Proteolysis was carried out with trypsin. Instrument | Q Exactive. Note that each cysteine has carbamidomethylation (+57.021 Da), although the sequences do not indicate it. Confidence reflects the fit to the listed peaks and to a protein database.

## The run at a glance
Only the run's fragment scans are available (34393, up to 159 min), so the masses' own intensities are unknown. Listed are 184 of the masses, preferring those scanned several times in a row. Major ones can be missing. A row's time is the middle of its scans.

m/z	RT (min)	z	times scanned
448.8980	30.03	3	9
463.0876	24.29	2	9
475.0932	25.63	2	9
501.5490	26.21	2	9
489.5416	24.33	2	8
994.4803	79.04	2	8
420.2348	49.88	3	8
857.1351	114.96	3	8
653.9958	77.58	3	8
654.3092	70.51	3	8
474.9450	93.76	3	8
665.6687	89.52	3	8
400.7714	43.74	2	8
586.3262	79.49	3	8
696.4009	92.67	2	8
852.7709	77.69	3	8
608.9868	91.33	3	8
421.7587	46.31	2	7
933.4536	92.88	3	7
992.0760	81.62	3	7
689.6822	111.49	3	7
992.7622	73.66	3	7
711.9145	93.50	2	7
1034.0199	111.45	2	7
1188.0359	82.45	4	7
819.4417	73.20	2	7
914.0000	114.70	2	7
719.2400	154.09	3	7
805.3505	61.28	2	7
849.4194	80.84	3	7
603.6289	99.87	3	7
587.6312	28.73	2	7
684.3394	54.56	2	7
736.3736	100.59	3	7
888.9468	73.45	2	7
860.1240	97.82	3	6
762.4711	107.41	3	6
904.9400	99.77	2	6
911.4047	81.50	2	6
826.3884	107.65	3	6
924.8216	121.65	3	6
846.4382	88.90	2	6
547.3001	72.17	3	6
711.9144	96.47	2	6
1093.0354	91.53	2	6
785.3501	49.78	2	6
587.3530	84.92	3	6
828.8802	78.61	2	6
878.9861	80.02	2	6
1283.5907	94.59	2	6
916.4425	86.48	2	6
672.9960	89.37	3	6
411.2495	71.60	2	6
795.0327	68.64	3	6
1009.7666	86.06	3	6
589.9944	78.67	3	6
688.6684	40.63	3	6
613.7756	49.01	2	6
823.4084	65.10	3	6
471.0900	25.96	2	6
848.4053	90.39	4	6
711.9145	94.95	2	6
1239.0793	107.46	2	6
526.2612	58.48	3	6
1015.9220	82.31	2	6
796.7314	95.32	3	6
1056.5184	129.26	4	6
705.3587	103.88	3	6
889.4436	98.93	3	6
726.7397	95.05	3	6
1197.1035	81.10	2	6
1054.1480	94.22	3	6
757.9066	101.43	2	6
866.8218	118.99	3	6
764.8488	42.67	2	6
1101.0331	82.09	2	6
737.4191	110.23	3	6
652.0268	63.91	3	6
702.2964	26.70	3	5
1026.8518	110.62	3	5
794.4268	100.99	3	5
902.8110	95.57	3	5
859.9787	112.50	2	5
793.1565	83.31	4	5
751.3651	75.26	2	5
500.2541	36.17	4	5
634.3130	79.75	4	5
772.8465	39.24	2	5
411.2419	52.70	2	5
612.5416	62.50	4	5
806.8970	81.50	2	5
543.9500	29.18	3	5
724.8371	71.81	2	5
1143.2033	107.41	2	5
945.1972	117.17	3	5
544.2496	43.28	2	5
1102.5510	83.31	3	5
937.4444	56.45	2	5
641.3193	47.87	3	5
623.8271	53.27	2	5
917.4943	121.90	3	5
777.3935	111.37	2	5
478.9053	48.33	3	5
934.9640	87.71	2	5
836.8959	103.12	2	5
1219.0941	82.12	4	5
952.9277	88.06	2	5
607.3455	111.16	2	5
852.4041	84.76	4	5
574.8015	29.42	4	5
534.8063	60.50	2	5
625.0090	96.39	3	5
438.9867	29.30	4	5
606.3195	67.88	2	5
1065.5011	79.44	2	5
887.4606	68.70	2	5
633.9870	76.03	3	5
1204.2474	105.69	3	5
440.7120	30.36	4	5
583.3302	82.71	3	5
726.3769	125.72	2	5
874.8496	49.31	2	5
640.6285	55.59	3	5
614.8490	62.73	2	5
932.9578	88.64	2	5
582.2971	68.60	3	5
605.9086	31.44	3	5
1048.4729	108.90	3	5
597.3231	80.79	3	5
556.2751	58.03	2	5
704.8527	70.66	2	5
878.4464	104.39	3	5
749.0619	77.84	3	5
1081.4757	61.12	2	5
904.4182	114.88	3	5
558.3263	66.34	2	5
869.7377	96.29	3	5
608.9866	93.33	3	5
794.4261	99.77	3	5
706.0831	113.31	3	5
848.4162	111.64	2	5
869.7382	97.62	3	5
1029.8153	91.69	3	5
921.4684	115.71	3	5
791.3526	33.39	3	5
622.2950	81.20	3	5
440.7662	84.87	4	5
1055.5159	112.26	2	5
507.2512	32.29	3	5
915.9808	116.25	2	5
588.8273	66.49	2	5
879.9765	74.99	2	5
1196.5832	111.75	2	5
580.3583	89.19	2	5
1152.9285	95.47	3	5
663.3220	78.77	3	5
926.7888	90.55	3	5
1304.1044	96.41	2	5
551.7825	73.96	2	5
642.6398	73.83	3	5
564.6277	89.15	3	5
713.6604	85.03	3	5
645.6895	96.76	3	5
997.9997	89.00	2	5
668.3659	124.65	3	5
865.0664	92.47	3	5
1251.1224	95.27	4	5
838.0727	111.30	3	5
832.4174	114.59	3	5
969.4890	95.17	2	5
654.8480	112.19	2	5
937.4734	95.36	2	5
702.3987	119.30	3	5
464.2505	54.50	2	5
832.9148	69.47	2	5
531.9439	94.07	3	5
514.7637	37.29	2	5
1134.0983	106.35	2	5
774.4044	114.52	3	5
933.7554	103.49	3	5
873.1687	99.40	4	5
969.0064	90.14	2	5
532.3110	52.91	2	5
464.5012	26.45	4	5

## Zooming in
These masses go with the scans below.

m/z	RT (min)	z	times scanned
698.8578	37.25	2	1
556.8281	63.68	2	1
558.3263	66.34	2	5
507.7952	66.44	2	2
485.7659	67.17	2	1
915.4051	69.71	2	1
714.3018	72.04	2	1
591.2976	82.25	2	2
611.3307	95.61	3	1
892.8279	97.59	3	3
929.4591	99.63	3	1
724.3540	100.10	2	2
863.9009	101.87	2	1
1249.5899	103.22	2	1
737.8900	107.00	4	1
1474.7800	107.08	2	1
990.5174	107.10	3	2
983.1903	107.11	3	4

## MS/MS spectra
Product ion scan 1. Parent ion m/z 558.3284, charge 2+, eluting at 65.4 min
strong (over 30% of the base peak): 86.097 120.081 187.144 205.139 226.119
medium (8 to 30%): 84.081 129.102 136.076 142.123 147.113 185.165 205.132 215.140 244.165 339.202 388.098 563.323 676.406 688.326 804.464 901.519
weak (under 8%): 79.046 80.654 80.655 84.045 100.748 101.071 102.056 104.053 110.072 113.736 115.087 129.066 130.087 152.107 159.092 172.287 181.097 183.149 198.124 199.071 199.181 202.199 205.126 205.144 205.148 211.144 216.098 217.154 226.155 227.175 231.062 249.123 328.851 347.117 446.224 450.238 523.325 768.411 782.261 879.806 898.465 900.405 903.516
Sequence: LTPQILATMK
Probability: 99%
Annotation: 147.113 (y1+) | 450.238 (y4+) | 563.323 (y5+) | 676.406 (y6+) | 804.464 (y7+) | 901.519 (y8+) | 215.140 (b2+) | 129.102 (y1-H2O+) | 130.087 (y1-NH3+) | 187.144 (a2+) | 339.202 (PQI internal) | 523.325 (PQILA internal) | 84.045 (Q-NH3 immonium) | 84.081 (K-NH3 immonium) | 86.097 (L/I immonium) | 101.071 (Q immonium) | 104.053 (M immonium)

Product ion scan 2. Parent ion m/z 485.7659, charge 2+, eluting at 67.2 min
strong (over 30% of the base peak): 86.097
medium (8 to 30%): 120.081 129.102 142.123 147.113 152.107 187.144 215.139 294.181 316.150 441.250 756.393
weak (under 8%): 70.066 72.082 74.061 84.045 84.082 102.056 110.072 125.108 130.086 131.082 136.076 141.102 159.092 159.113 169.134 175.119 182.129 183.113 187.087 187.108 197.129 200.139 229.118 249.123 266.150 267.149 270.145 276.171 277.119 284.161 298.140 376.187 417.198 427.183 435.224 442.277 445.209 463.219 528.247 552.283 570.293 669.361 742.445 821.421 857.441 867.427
Sequence: LTSVEFFK
Probability: 99%
Annotation: 147.113 (y1+) | 294.181 (y2+) | 441.250 (y3+) | 570.293 (y4+) | 669.361 (y5+) | 756.393 (y6+) | 857.441 (y7+) | 215.139 (b2+) | 129.102 (y1-H2O+) | 130.086 (y1-NH3+) | 276.171 (y2-H2O+) | 552.283 (y4-H2O+) | 197.129 (b2-H2O+) | 284.161 (b3-H2O+) | 187.144 (a2+) | 159.113 (SV-CO internal) | 187.108 (SV internal) | 229.118 (VE internal) | 249.123 (EF-CO internal) | 277.119 (EF internal) | 298.140 (SVE-H2O internal) | 316.150 (SVE internal) | 376.187 (VEF internal) | 417.198 (TSVE internal) | 463.219 (SVEF internal) | 72.082 (V immonium) | 74.061 (T immonium) | 84.045 (E-H2O immonium) | 84.082 (K-NH3 immonium) | 86.097 (L/I immonium) | 102.056 (E immonium) | 120.081 (F immonium)

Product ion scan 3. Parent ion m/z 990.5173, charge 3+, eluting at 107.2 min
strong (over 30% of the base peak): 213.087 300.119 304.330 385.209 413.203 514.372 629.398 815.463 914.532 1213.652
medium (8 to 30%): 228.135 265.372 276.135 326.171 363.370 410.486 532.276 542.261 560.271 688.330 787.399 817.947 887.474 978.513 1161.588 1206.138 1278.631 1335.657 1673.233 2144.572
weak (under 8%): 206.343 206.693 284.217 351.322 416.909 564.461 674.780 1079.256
Sequence: SPDLFQVVQLEGPPAGVGNQVADDILIR + a sodium ion in place of a proton (+21.982 Da) (site open)
Probability: 40%
Annotation: 514.372 (y4+) | 629.398 (y5+) | 815.463 (y7+) | 914.532 (y8+) | 1213.652 (y11+) | 817.947 (y16++) | 978.513 (y19++) | 300.119 (b3+) | 413.203 (b4+) | 560.271 (b5+) | 688.330 (b6+) | 787.399 (b7+) | 1278.631 (b11+) | 1335.657 (b12+) | 542.261 (b5-H2O+) | 385.209 (a4+) | 532.276 (a5+) | 213.087 (PD internal) | 228.135 (QV internal) | 276.135 (FQ internal) | 326.171 (PDL internal)

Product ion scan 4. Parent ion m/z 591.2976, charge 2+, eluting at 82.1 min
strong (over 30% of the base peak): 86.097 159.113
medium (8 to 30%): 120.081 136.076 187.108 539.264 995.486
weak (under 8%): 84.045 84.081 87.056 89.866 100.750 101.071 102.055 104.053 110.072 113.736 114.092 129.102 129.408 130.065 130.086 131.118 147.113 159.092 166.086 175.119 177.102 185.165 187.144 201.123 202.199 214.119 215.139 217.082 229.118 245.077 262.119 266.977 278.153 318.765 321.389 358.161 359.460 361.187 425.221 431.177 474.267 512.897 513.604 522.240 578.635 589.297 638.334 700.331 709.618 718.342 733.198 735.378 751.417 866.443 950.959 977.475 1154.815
Sequence: SVEDIVNFMK
Probability: 99%
Annotation: 147.113 (y1+) | 278.153 (y2+) | 425.221 (y3+) | 539.264 (y4+) | 638.334 (y5+) | 751.417 (y6+) | 866.443 (y7+) | 995.486 (y8+) | 187.108 (b2+) | 431.177 (b4+) | 129.102 (y1-H2O+) | 130.086 (y1-NH3+) | 522.240 (y4-NH3+) | 977.475 (y8-H2O+) | 159.113 (a2+) | 201.123 (VE-CO internal) | 214.119 (VN internal) | 217.082 (ED-CO internal) | 229.118 (VE internal) | 245.077 (ED internal) | 262.119 (NF internal) | 358.161 (EDI internal) | 361.187 (VNF internal) | 474.267 (IVNF internal) | 84.045 (E-H2O immonium) | 84.081 (K-NH3 immonium) | 86.097 (L/I immonium) | 87.056 (N immonium) | 102.055 (E immonium) | 104.053 (M immonium) | 120.081 (F immonium)

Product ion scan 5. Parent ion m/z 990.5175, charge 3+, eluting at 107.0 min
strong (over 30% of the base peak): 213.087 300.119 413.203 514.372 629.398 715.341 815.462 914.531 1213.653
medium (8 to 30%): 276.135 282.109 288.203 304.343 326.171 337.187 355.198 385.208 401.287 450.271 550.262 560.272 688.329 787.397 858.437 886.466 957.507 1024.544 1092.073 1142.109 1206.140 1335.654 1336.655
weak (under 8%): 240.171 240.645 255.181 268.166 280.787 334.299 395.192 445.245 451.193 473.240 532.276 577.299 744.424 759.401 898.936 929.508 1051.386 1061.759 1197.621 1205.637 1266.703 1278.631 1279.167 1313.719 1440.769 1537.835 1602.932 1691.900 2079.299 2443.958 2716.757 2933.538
Sequence: SPDLFQVVQLEGPPAGVGNQVADDILIR with a sodium ion in place of a proton (+21.982 Da) (unlocalised)
Probability: 90%
Annotation: 288.203 (y2+) | 401.287 (y3+) | 514.372 (y4+) | 629.398 (y5+) | 744.424 (y6+) | 815.462 (y7+) | 914.531 (y8+) | 1213.653 (y11+) | 1440.769 (y14+) | 1537.835 (y15+) | 1691.900 (y17+) | 1092.073 (y21++) | 1205.637 (y23++) | 1279.167 (y24++) | 300.119 (b3+) | 413.203 (b4+) | 560.272 (b5+) | 688.329 (b6+) | 787.397 (b7+) | 886.466 (b8+) | 1278.631 (b11+) | 1335.654 (b12+) | 282.109 (b3-H2O+) | 395.192 (b4-H2O+) | 385.208 (a4+) | 532.276 (a5+) | 759.401 (a7+) | 213.087 (PD internal) | 276.135 (FQ internal) | 326.171 (PDL internal) | 473.240 (PDLF internal) | 1206.140 (y23++ iso1) | 1336.655 (b12+ iso1)

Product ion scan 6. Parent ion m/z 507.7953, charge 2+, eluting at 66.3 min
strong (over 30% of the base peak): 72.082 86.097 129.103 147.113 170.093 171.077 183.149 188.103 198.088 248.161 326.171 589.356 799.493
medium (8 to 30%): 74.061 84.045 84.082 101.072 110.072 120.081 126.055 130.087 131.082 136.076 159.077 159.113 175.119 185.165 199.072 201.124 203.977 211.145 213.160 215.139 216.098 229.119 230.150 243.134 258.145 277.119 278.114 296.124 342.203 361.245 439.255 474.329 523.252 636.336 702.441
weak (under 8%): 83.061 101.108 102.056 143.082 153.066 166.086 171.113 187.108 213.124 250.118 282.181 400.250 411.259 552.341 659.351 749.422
Sequence: QSPIDILTK
Probability: 99%
Annotation: 147.113 (y1+) | 248.161 (y2+) | 361.245 (y3+) | 474.329 (y4+) | 589.356 (y5+) | 702.441 (y6+) | 799.493 (y7+) | 400.250 (y7++) | 216.098 (b2+) | 129.103 (y1-H2O+) | 130.087 (y1-NH3+) | 230.150 (y2-H2O+) | 198.088 (b2-H2O+) | 199.072 (b2-NH3+) | 296.124 (b3-NH3+) | 523.252 (b5-H2O+) | 636.336 (b6-H2O+) | 749.422 (b7-H2O+) | 101.072 (a1+) | 188.103 (a2+) | 183.149 (PI-CO internal) | 201.124 (ID-CO internal) | 211.145 (PI internal) | 215.139 (LT internal) | 229.119 (ID internal) | 326.171 (PID internal) | 342.203 (IDI internal) | 439.255 (PIDI internal) | 552.341 (PIDIL internal) | 74.061 (T immonium) | 84.045 (Q-NH3 immonium) | 84.082 (K-NH3 immonium) | 86.097 (L/I immonium) | 101.108 (K immonium)

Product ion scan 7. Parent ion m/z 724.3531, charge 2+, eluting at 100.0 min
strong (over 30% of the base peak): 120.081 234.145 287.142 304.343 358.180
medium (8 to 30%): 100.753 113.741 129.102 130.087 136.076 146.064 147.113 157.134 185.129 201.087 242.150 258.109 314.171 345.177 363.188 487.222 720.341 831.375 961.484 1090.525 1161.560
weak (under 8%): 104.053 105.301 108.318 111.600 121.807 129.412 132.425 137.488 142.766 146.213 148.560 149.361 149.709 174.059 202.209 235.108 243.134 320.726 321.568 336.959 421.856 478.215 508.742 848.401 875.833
Sequence: [Acetyl]-MLAELQELDESK
Probability: 99%
Annotation: 147.113 (y1+) | 234.145 (y2+) | 363.188 (y3+) | 478.215 (y4+) | 720.341 (y6+) | 848.401 (y7+) | 961.484 (y8+) | 1090.525 (y9+) | 1161.560 (y10+) | 174.059 (b1+) | 287.142 (b2+) | 358.180 (b3+) | 487.222 (b4+) | 129.102 (y1-H2O+) | 130.087 (y1-NH3+) | 345.177 (y3-H2O+) | 831.375 (y7-NH3+) | 146.064 (a1+) | 157.134 (LA-CO internal) | 185.129 (LA internal) | 201.087 (AE internal) | 242.150 (LQ internal) | 243.134 (EL internal) | 258.109 (QE internal) | 314.171 (LAE internal) | 104.053 (M immonium)

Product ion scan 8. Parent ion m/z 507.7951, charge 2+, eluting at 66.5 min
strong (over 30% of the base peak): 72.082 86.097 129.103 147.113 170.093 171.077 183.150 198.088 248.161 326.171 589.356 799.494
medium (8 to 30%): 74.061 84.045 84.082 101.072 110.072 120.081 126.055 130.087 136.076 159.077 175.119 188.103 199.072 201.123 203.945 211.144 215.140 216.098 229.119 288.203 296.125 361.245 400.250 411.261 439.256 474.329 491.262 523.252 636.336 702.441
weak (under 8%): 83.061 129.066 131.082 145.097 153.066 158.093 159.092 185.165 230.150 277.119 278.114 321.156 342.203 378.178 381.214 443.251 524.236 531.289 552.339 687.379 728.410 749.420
Same precursor as scan 6 and at about the same time. Recurring here: that scan's y1+, y2+, y3+, y4+, y5+, y6+, y7+ and y7++.
Sequence: QSPIDILTK
Probability: 99%
Annotation: 147.113 (y1+) | 248.161 (y2+) | 361.245 (y3+) | 474.329 (y4+) | 589.356 (y5+) | 702.441 (y6+) | 799.494 (y7+) | 400.250 (y7++) | 216.098 (b2+) | 129.103 (y1-H2O+) | 130.087 (y1-NH3+) | 230.150 (y2-H2O+) | 198.088 (b2-H2O+) | 199.072 (b2-NH3+) | 296.125 (b3-NH3+) | 523.252 (b5-H2O+) | 524.236 (b5-NH3+) | 636.336 (b6-H2O+) | 749.420 (b7-H2O+) | 101.072 (a1+) | 188.103 (a2+) | 183.150 (PI-CO internal) | 201.123 (ID-CO internal) | 211.144 (PI internal) | 215.140 (LT internal) | 229.119 (ID internal) | 326.171 (PID internal) | 342.203 (IDI internal) | 439.256 (PIDI internal) | 443.251 (DILT internal) | 552.339 (PIDIL internal) | 74.061 (T immonium) | 84.045 (Q-NH3 immonium) | 84.082 (K-NH3 immonium) | 86.097 (L/I immonium)

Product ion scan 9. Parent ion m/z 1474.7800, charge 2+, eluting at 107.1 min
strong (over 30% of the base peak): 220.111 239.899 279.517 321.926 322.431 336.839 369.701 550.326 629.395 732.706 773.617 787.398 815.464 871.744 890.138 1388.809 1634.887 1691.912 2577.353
Sequence: SPDLFQVVQLEGPPAGVGNQVADDILIR via the M+1 peak
Probability: 60%
Annotation: 629.395 (y5+) | 815.464 (y7+) | 1634.887 (y16+) | 1691.912 (y17+) | 787.398 (b7+)

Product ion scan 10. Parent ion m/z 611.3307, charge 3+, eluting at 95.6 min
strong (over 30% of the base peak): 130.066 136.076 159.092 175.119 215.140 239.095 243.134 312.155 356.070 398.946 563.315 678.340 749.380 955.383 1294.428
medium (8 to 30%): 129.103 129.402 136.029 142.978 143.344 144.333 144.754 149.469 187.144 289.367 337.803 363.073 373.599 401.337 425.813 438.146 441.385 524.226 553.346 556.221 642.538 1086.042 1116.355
Sequence: LESIISGAAQLADSISTR
Probability: 90%
Annotation: 175.119 (y1+) | 563.315 (y5+) | 678.340 (y6+) | 749.380 (y7+) | 243.134 (b2+) | 312.155 (b3-H2O+) | 215.140 (a2+)

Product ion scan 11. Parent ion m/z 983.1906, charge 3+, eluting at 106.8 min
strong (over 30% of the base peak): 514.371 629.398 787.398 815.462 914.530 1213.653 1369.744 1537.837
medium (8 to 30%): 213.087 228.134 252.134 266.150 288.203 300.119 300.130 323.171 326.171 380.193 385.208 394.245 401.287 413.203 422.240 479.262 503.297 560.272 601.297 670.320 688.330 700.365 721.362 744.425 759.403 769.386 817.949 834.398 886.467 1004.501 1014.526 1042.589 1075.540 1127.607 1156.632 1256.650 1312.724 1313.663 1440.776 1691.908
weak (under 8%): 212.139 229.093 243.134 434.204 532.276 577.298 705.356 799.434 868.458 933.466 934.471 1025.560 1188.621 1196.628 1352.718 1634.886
Relative to scan 5, this peptide measures about 21.98 Da lighter. The peaks in common include that scan's y5+, y6+, y7+, y8+, y11+, y14+, y15+ and y17+. Shifted by that mass: scan 5's b11+ to 1256.650, b12+ to 1313.663.
Sequence: SPDLFQVVQLEGPPAGVGNQVADDILIR
Probability: 99%
Annotation: 288.203 (y2+) | 401.287 (y3+) | 514.371 (y4+) | 629.398 (y5+) | 744.425 (y6+) | 815.462 (y7+) | 914.530 (y8+) | 1042.589 (y9+) | 1156.632 (y10+) | 1213.653 (y11+) | 1312.724 (y12+) | 1369.744 (y13+) | 1440.776 (y14+) | 1537.837 (y15+) | 1634.886 (y16+) | 817.949 (y16++) | 1691.908 (y17+) | 300.119 (b3+) | 413.203 (b4+) | 560.272 (b5+) | 688.330 (b6+) | 787.398 (b7+) | 886.467 (b8+) | 1014.526 (b9+) | 1127.607 (b10+) | 1256.650 (b11+) | 1313.663 (b12+) | 1025.560 (y9-NH3+) | 1196.628 (y11-NH3+) | 1352.718 (y13-NH3+) | 670.320 (b6-H2O+) | 769.386 (b7-H2O+) | 868.458 (b8-H2O+) | 385.208 (a4+) | 532.276 (a5+) | 759.403 (a7+) | 213.087 (PD internal) | 228.134 (QV internal) | 243.134 (LE internal) | 252.134 (GPP internal) | 266.150 (PPA internal) | 300.130 (GNQ internal) | 323.171 (GPPA internal) | 326.171 (PDL internal) | 422.240 (PPAGV internal) | 479.262 (PPAGVG internal) | 601.297 (PDLFQ internal) | 700.365 (PDLFQV internal)

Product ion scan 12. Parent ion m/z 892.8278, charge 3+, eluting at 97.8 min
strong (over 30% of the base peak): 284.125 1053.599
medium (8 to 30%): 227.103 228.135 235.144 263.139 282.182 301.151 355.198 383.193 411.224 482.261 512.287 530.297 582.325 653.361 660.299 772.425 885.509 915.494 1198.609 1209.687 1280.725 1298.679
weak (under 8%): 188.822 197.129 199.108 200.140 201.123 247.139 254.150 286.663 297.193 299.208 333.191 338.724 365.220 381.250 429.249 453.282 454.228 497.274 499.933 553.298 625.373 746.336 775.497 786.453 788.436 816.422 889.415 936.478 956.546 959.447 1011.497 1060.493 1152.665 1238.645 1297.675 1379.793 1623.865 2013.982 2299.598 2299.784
Sequence: VYAKGPGLEPEGVVAGVPALFTIYTK
Probability: 99%
Annotation: 411.224 (y3+) | 772.425 (y6+) | 885.509 (y7+) | 956.546 (y8+) | 1053.599 (y9+) | 1152.665 (y10+) | 1209.687 (y11+) | 1280.725 (y12+) | 1379.793 (y13+) | 263.139 (b2+) | 786.453 (b8+) | 915.494 (b9+) | 1198.609 (b12+) | 1297.675 (b13+) | 1623.865 (b17+) | 235.144 (a2+) | 228.135 (VAG internal) | 254.150 (GVP internal) | 282.182 (PAL internal) | 284.125 (PEG internal) | 381.250 (VPAL internal) | 383.193 (PEGV internal) | 429.249 (PALF internal) | 482.261 (PEGVV internal) | 530.297 (PALFT internal) | 553.298 (PEGVVA internal) | 1298.679 (b13+ iso1)

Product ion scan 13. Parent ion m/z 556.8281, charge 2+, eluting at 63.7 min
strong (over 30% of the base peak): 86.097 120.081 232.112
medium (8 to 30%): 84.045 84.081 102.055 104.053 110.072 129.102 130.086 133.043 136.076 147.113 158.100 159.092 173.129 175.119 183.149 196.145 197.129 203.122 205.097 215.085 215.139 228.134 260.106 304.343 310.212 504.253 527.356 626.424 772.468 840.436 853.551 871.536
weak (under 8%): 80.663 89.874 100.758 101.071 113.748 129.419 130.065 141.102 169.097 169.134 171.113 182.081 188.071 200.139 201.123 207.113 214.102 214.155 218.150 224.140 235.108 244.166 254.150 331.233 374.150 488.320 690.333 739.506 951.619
Sequence: CVNIVPVIAK
Probability: 99%
Annotation: 147.113 (y1+) | 218.150 (y2+) | 331.233 (y3+) | 527.356 (y5+) | 626.424 (y6+) | 739.506 (y7+) | 853.551 (y8+) | 260.106 (b2+) | 374.150 (b3+) | 129.102 (y1-H2O+) | 130.086 (y1-NH3+) | 200.139 (y2-H2O+) | 201.123 (y2-NH3+) | 133.043 (a1+) | 232.112 (a2+) | 310.212 (IVP internal) | 84.081 (K-NH3 immonium) | 86.097 (L/I immonium)

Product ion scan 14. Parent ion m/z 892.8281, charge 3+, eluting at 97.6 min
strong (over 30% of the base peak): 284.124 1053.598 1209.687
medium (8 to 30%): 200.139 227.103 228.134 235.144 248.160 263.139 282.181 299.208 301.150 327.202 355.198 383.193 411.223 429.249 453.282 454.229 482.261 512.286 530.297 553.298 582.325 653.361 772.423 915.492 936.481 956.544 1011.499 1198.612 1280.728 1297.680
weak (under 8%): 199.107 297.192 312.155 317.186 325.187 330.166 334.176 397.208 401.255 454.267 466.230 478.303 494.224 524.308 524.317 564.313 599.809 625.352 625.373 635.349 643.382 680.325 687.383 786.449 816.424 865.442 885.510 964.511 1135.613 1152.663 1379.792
Same precursor as scan 12 and at about the same time. Recurring here: that scan's y6+, y7+, y8+, y9+, y10+, y11+, y12+ and y13+.
Sequence: VYAKGPGLEPEGVVAGVPALFTIYTK
Probability: 99%
Annotation: 248.160 (y2+) | 411.223 (y3+) | 524.308 (y4+) | 625.352 (y5+) | 772.423 (y6+) | 885.510 (y7+) | 956.544 (y8+) | 1053.598 (y9+) | 1152.663 (y10+) | 1209.687 (y11+) | 1280.728 (y12+) | 1379.792 (y13+) | 263.139 (b2+) | 334.176 (b3+) | 786.449 (b8+) | 915.492 (b9+) | 1198.612 (b12+) | 599.809 (b12++) | 1297.680 (b13+) | 235.144 (a2+) | 199.107 (EP-CO internal) | 200.139 (AK internal) | 227.103 (EP internal) | 228.134 (VAG internal) | 282.181 (PAL internal) | 284.124 (PEG internal) | 325.187 (GPGL internal) | 327.202 (GVVA internal) | 383.193 (PEGV internal) | 397.208 (PGLE internal) | 429.249 (PALF internal) | 482.261 (PEGVV internal) | 530.297 (PALFT internal) | 553.298 (PEGVVA internal) | 643.382 (PALFTI internal)

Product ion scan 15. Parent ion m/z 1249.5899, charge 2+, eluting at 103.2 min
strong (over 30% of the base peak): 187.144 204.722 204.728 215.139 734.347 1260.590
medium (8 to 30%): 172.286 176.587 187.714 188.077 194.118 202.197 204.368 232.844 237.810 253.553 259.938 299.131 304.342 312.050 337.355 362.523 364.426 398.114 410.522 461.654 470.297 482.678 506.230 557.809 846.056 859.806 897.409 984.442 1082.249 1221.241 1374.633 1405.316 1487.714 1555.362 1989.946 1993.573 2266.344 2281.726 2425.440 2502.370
Sequence: TILSSCWYLNYISYGQDWTK
Probability: 90%
Annotation: 734.347 (y6+) | 897.409 (y7+) | 984.442 (y8+) | 1260.590 (y10+) | 1374.633 (y11+) | 1487.714 (y12+) | 215.139 (b2+) | 187.144 (a2+)

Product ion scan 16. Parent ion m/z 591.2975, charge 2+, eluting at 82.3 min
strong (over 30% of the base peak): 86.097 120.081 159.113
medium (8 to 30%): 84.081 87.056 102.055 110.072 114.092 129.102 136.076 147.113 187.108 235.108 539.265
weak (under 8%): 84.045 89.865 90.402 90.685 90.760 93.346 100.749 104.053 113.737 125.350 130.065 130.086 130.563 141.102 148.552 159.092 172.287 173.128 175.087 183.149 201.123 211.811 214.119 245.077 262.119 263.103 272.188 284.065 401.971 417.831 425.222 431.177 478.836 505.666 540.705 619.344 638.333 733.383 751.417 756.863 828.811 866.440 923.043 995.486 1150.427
The same precursor as scan 4 and at about the same time. The peaks in common include that scan's b4+, y1+, y3+, y4+, y5+, y6+, y7+ and y8+.
Sequence: SVEDIVNFMK
Probability: 99%
Annotation: 147.113 (y1+) | 425.222 (y3+) | 539.265 (y4+) | 638.333 (y5+) | 751.417 (y6+) | 866.440 (y7+) | 995.486 (y8+) | 187.108 (b2+) | 431.177 (b4+) | 129.102 (y1-H2O+) | 130.086 (y1-NH3+) | 159.113 (a2+) | 214.119 (VN internal) | 245.077 (ED internal) | 262.119 (NF internal) | 84.045 (E-H2O immonium) | 84.081 (K-NH3 immonium) | 86.097 (L/I immonium) | 87.056 (N immonium) | 102.055 (E immonium) | 104.053 (M immonium) | 120.081 (F immonium)

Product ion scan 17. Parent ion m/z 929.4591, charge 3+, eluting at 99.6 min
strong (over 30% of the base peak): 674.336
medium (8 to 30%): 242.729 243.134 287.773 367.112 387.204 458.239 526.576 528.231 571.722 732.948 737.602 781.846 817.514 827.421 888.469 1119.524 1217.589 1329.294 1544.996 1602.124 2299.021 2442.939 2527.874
Sequence: SIWAFGPDNSGPNILVDDTLPSEVDK
Probability: 60%
Annotation: 674.336 (y6+) | 888.469 (y8+) | 1217.589 (y11+) | 387.204 (b3+) | 458.239 (b4+) | 528.231 (PSEVD internal)

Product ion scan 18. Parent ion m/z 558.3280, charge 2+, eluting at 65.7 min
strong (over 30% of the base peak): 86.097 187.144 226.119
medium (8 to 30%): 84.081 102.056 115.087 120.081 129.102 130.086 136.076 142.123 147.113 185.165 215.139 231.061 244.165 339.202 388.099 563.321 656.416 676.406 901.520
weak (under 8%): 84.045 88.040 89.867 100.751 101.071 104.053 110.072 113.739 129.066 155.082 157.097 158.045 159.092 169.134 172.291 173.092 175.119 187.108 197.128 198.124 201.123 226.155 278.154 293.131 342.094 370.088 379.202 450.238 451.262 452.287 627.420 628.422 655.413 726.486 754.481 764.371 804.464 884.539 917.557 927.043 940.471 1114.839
The same precursor as scan 1 and at about the same time. Recurring here: scan 1's b2+, y1+, y4+, y5+, y6+, y7+ and y8+.
Sequence: LTPQILATMK
Probability: 99%
Annotation: 147.113 (y1+) | 278.154 (y2+) | 379.202 (y3+) | 450.238 (y4+) | 563.321 (y5+) | 676.406 (y6+) | 804.464 (y7+) | 901.520 (y8+) | 451.262 (y8++) | 215.139 (b2+) | 129.102 (y1-H2O+) | 130.086 (y1-NH3+) | 197.128 (b2-H2O+) | 187.144 (a2+) | 155.082 (AT-H2O internal) | 173.092 (AT internal) | 198.124 (PQ-CO internal) | 226.119 (PQ internal) | 339.202 (PQI internal) | 452.287 (PQIL internal) | 84.045 (Q-NH3 immonium) | 84.081 (K-NH3 immonium) | 86.097 (L/I immonium) | 101.071 (Q immonium) | 104.053 (M immonium)

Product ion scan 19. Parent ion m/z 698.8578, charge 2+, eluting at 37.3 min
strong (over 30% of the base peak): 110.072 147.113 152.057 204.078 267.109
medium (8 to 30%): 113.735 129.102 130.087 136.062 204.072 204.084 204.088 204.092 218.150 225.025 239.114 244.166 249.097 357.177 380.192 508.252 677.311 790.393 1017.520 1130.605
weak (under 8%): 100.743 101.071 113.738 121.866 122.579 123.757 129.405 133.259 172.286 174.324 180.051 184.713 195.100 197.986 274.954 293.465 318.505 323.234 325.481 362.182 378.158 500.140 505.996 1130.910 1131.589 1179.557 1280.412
Sequence: HEIQVISDEQAK
Probability: 99%
Annotation: 147.113 (y1+) | 218.150 (y2+) | 677.311 (y6+) | 790.393 (y7+) | 1017.520 (y9+) | 1130.605 (y10+) | 267.109 (b2+) | 380.192 (b3+) | 508.252 (b4+) | 1179.557 (b10+) | 129.102 (y1-H2O+) | 130.087 (y1-NH3+) | 249.097 (b2-H2O+) | 362.182 (b3-H2O+) | 239.114 (a2+) | 101.071 (Q immonium) | 110.072 (H immonium)

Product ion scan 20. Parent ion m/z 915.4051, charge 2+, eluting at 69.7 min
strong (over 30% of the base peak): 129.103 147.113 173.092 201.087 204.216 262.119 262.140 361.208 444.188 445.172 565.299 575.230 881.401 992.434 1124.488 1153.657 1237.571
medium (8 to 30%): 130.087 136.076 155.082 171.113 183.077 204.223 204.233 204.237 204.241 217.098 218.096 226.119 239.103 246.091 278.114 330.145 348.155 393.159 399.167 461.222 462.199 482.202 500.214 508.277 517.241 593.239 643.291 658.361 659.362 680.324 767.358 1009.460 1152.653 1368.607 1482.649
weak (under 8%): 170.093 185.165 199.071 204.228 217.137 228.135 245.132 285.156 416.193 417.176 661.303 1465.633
Sequence: EAFNMIDQNSDGFVDK
Probability: 99%
Annotation: 147.113 (y1+) | 262.140 (y2+) | 361.208 (y3+) | 508.277 (y4+) | 565.299 (y5+) | 680.324 (y6+) | 767.358 (y7+) | 881.401 (y8+) | 1009.460 (y9+) | 1124.488 (y10+) | 1237.571 (y11+) | 1368.607 (y12+) | 1482.649 (y13+) | 201.087 (b2+) | 348.155 (b3+) | 462.199 (b4+) | 593.239 (b5+) | 129.103 (y1-H2O+) | 130.087 (y1-NH3+) | 992.434 (y9-NH3+) | 1465.633 (y13-NH3+) | 183.077 (b2-H2O+) | 330.145 (b3-H2O+) | 444.188 (b4-H2O+) | 445.172 (b4-NH3+) | 575.230 (b5-H2O+) | 173.092 (a2+) | 217.137 (MI-CO internal) | 218.096 (NM-CO internal) | 245.132 (MI internal) | 246.091 (NM internal) | 262.119 (FN internal) | 393.159 (FNM internal)

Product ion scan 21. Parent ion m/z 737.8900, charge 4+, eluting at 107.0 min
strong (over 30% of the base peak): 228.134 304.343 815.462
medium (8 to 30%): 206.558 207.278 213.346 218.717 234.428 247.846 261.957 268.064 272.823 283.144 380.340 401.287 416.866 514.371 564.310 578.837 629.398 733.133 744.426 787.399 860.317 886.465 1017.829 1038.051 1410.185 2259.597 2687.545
Compared with scan 11, the neutral mass is about 0.98 Da heavier. The peaks in common include that scan's b7+, b8+, y3+, y4+, y5+, y6+ and y7+.
Sequence: SPDLFQVVQLEGPPAGVGN[Deamidated]QVADDILIR
Probability: 70%
Competing matches: SPDLFQVVQLEGPPAGVGNQ[Deamidated]VADDILIR 15%
Annotation for the first candidate: 401.287 (y3+) | 514.371 (y4+) | 629.398 (y5+) | 744.426 (y6+) | 815.462 (y7+) | 787.399 (b7+) | 886.465 (b8+) | 228.134 (AGV internal)

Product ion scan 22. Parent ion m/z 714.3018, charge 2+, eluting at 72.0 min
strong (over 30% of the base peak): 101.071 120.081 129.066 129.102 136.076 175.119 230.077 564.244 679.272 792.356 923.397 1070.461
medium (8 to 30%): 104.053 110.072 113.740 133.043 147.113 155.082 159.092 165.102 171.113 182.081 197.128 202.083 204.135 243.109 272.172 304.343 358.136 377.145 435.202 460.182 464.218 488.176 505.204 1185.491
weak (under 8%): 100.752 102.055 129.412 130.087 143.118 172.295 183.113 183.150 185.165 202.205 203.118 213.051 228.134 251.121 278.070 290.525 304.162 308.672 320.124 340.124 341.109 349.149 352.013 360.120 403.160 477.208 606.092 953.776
Sequence: GANDFMLDEMER
Probability: 99%
Annotation: 175.119 (y1+) | 304.162 (y2+) | 435.202 (y3+) | 564.244 (y4+) | 679.272 (y5+) | 792.356 (y6+) | 923.397 (y7+) | 1070.461 (y8+) | 1185.491 (y9+) | 129.066 (b2+) | 243.109 (b3+) | 358.136 (b4+) | 505.204 (b5+) | 340.124 (b4-H2O+) | 341.109 (b4-NH3+) | 488.176 (b5-NH3+) | 101.071 (a2+) | 477.208 (a5+) | 202.083 (ND-CO internal) | 230.077 (ND internal) | 377.145 (NDF internal) | 102.055 (E immonium) | 104.053 (M immonium) | 120.081 (F immonium)

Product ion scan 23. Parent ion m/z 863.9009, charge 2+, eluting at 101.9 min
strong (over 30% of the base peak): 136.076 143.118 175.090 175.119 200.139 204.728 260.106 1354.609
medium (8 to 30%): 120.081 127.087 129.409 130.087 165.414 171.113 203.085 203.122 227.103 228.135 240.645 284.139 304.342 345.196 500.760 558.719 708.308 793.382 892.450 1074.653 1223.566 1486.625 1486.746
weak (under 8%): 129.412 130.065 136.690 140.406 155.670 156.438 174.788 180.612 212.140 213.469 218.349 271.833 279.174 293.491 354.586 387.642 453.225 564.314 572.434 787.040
Sequence: unidentified

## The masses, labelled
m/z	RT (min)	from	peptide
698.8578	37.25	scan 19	HEIQVISDEQAK
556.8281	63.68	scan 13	CVNIVPVIAK
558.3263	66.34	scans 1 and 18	LTPQILATMK
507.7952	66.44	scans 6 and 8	QSPIDILTK
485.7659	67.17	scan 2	LTSVEFFK
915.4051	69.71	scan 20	EAFNMIDQNSDGFVDK
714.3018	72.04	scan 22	GANDFMLDEMER
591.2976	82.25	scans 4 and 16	SVEDIVNFMK
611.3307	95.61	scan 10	LESIISGAAQLADSISTR
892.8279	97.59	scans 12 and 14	VYAKGPGLEPEGVVAGVPALFTIYTK
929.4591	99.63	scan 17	SIWAFGPDNSGPNILVDDTLPSEVDK (uncertain)
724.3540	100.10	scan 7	[Acetyl]-MLAELQELDESK
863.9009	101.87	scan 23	unknown
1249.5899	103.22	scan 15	TILSSCWYLNYISYGQDWTK
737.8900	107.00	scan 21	SPDLFQVVQLEGPPAGVGN[Deamidated]QVADDILIR (uncertain)
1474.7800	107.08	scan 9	SPDLFQVVQLEGPPAGVGNQVADDILIR via the M+1 peak (uncertain)
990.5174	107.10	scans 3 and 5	SPDLFQVVQLEGPPAGVGNQVADDILIR and a sodium ion in place of a proton (+21.982 Da), position not fixed by the fragments
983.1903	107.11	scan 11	SPDLFQVVQLEGPPAGVGNQVADDILIR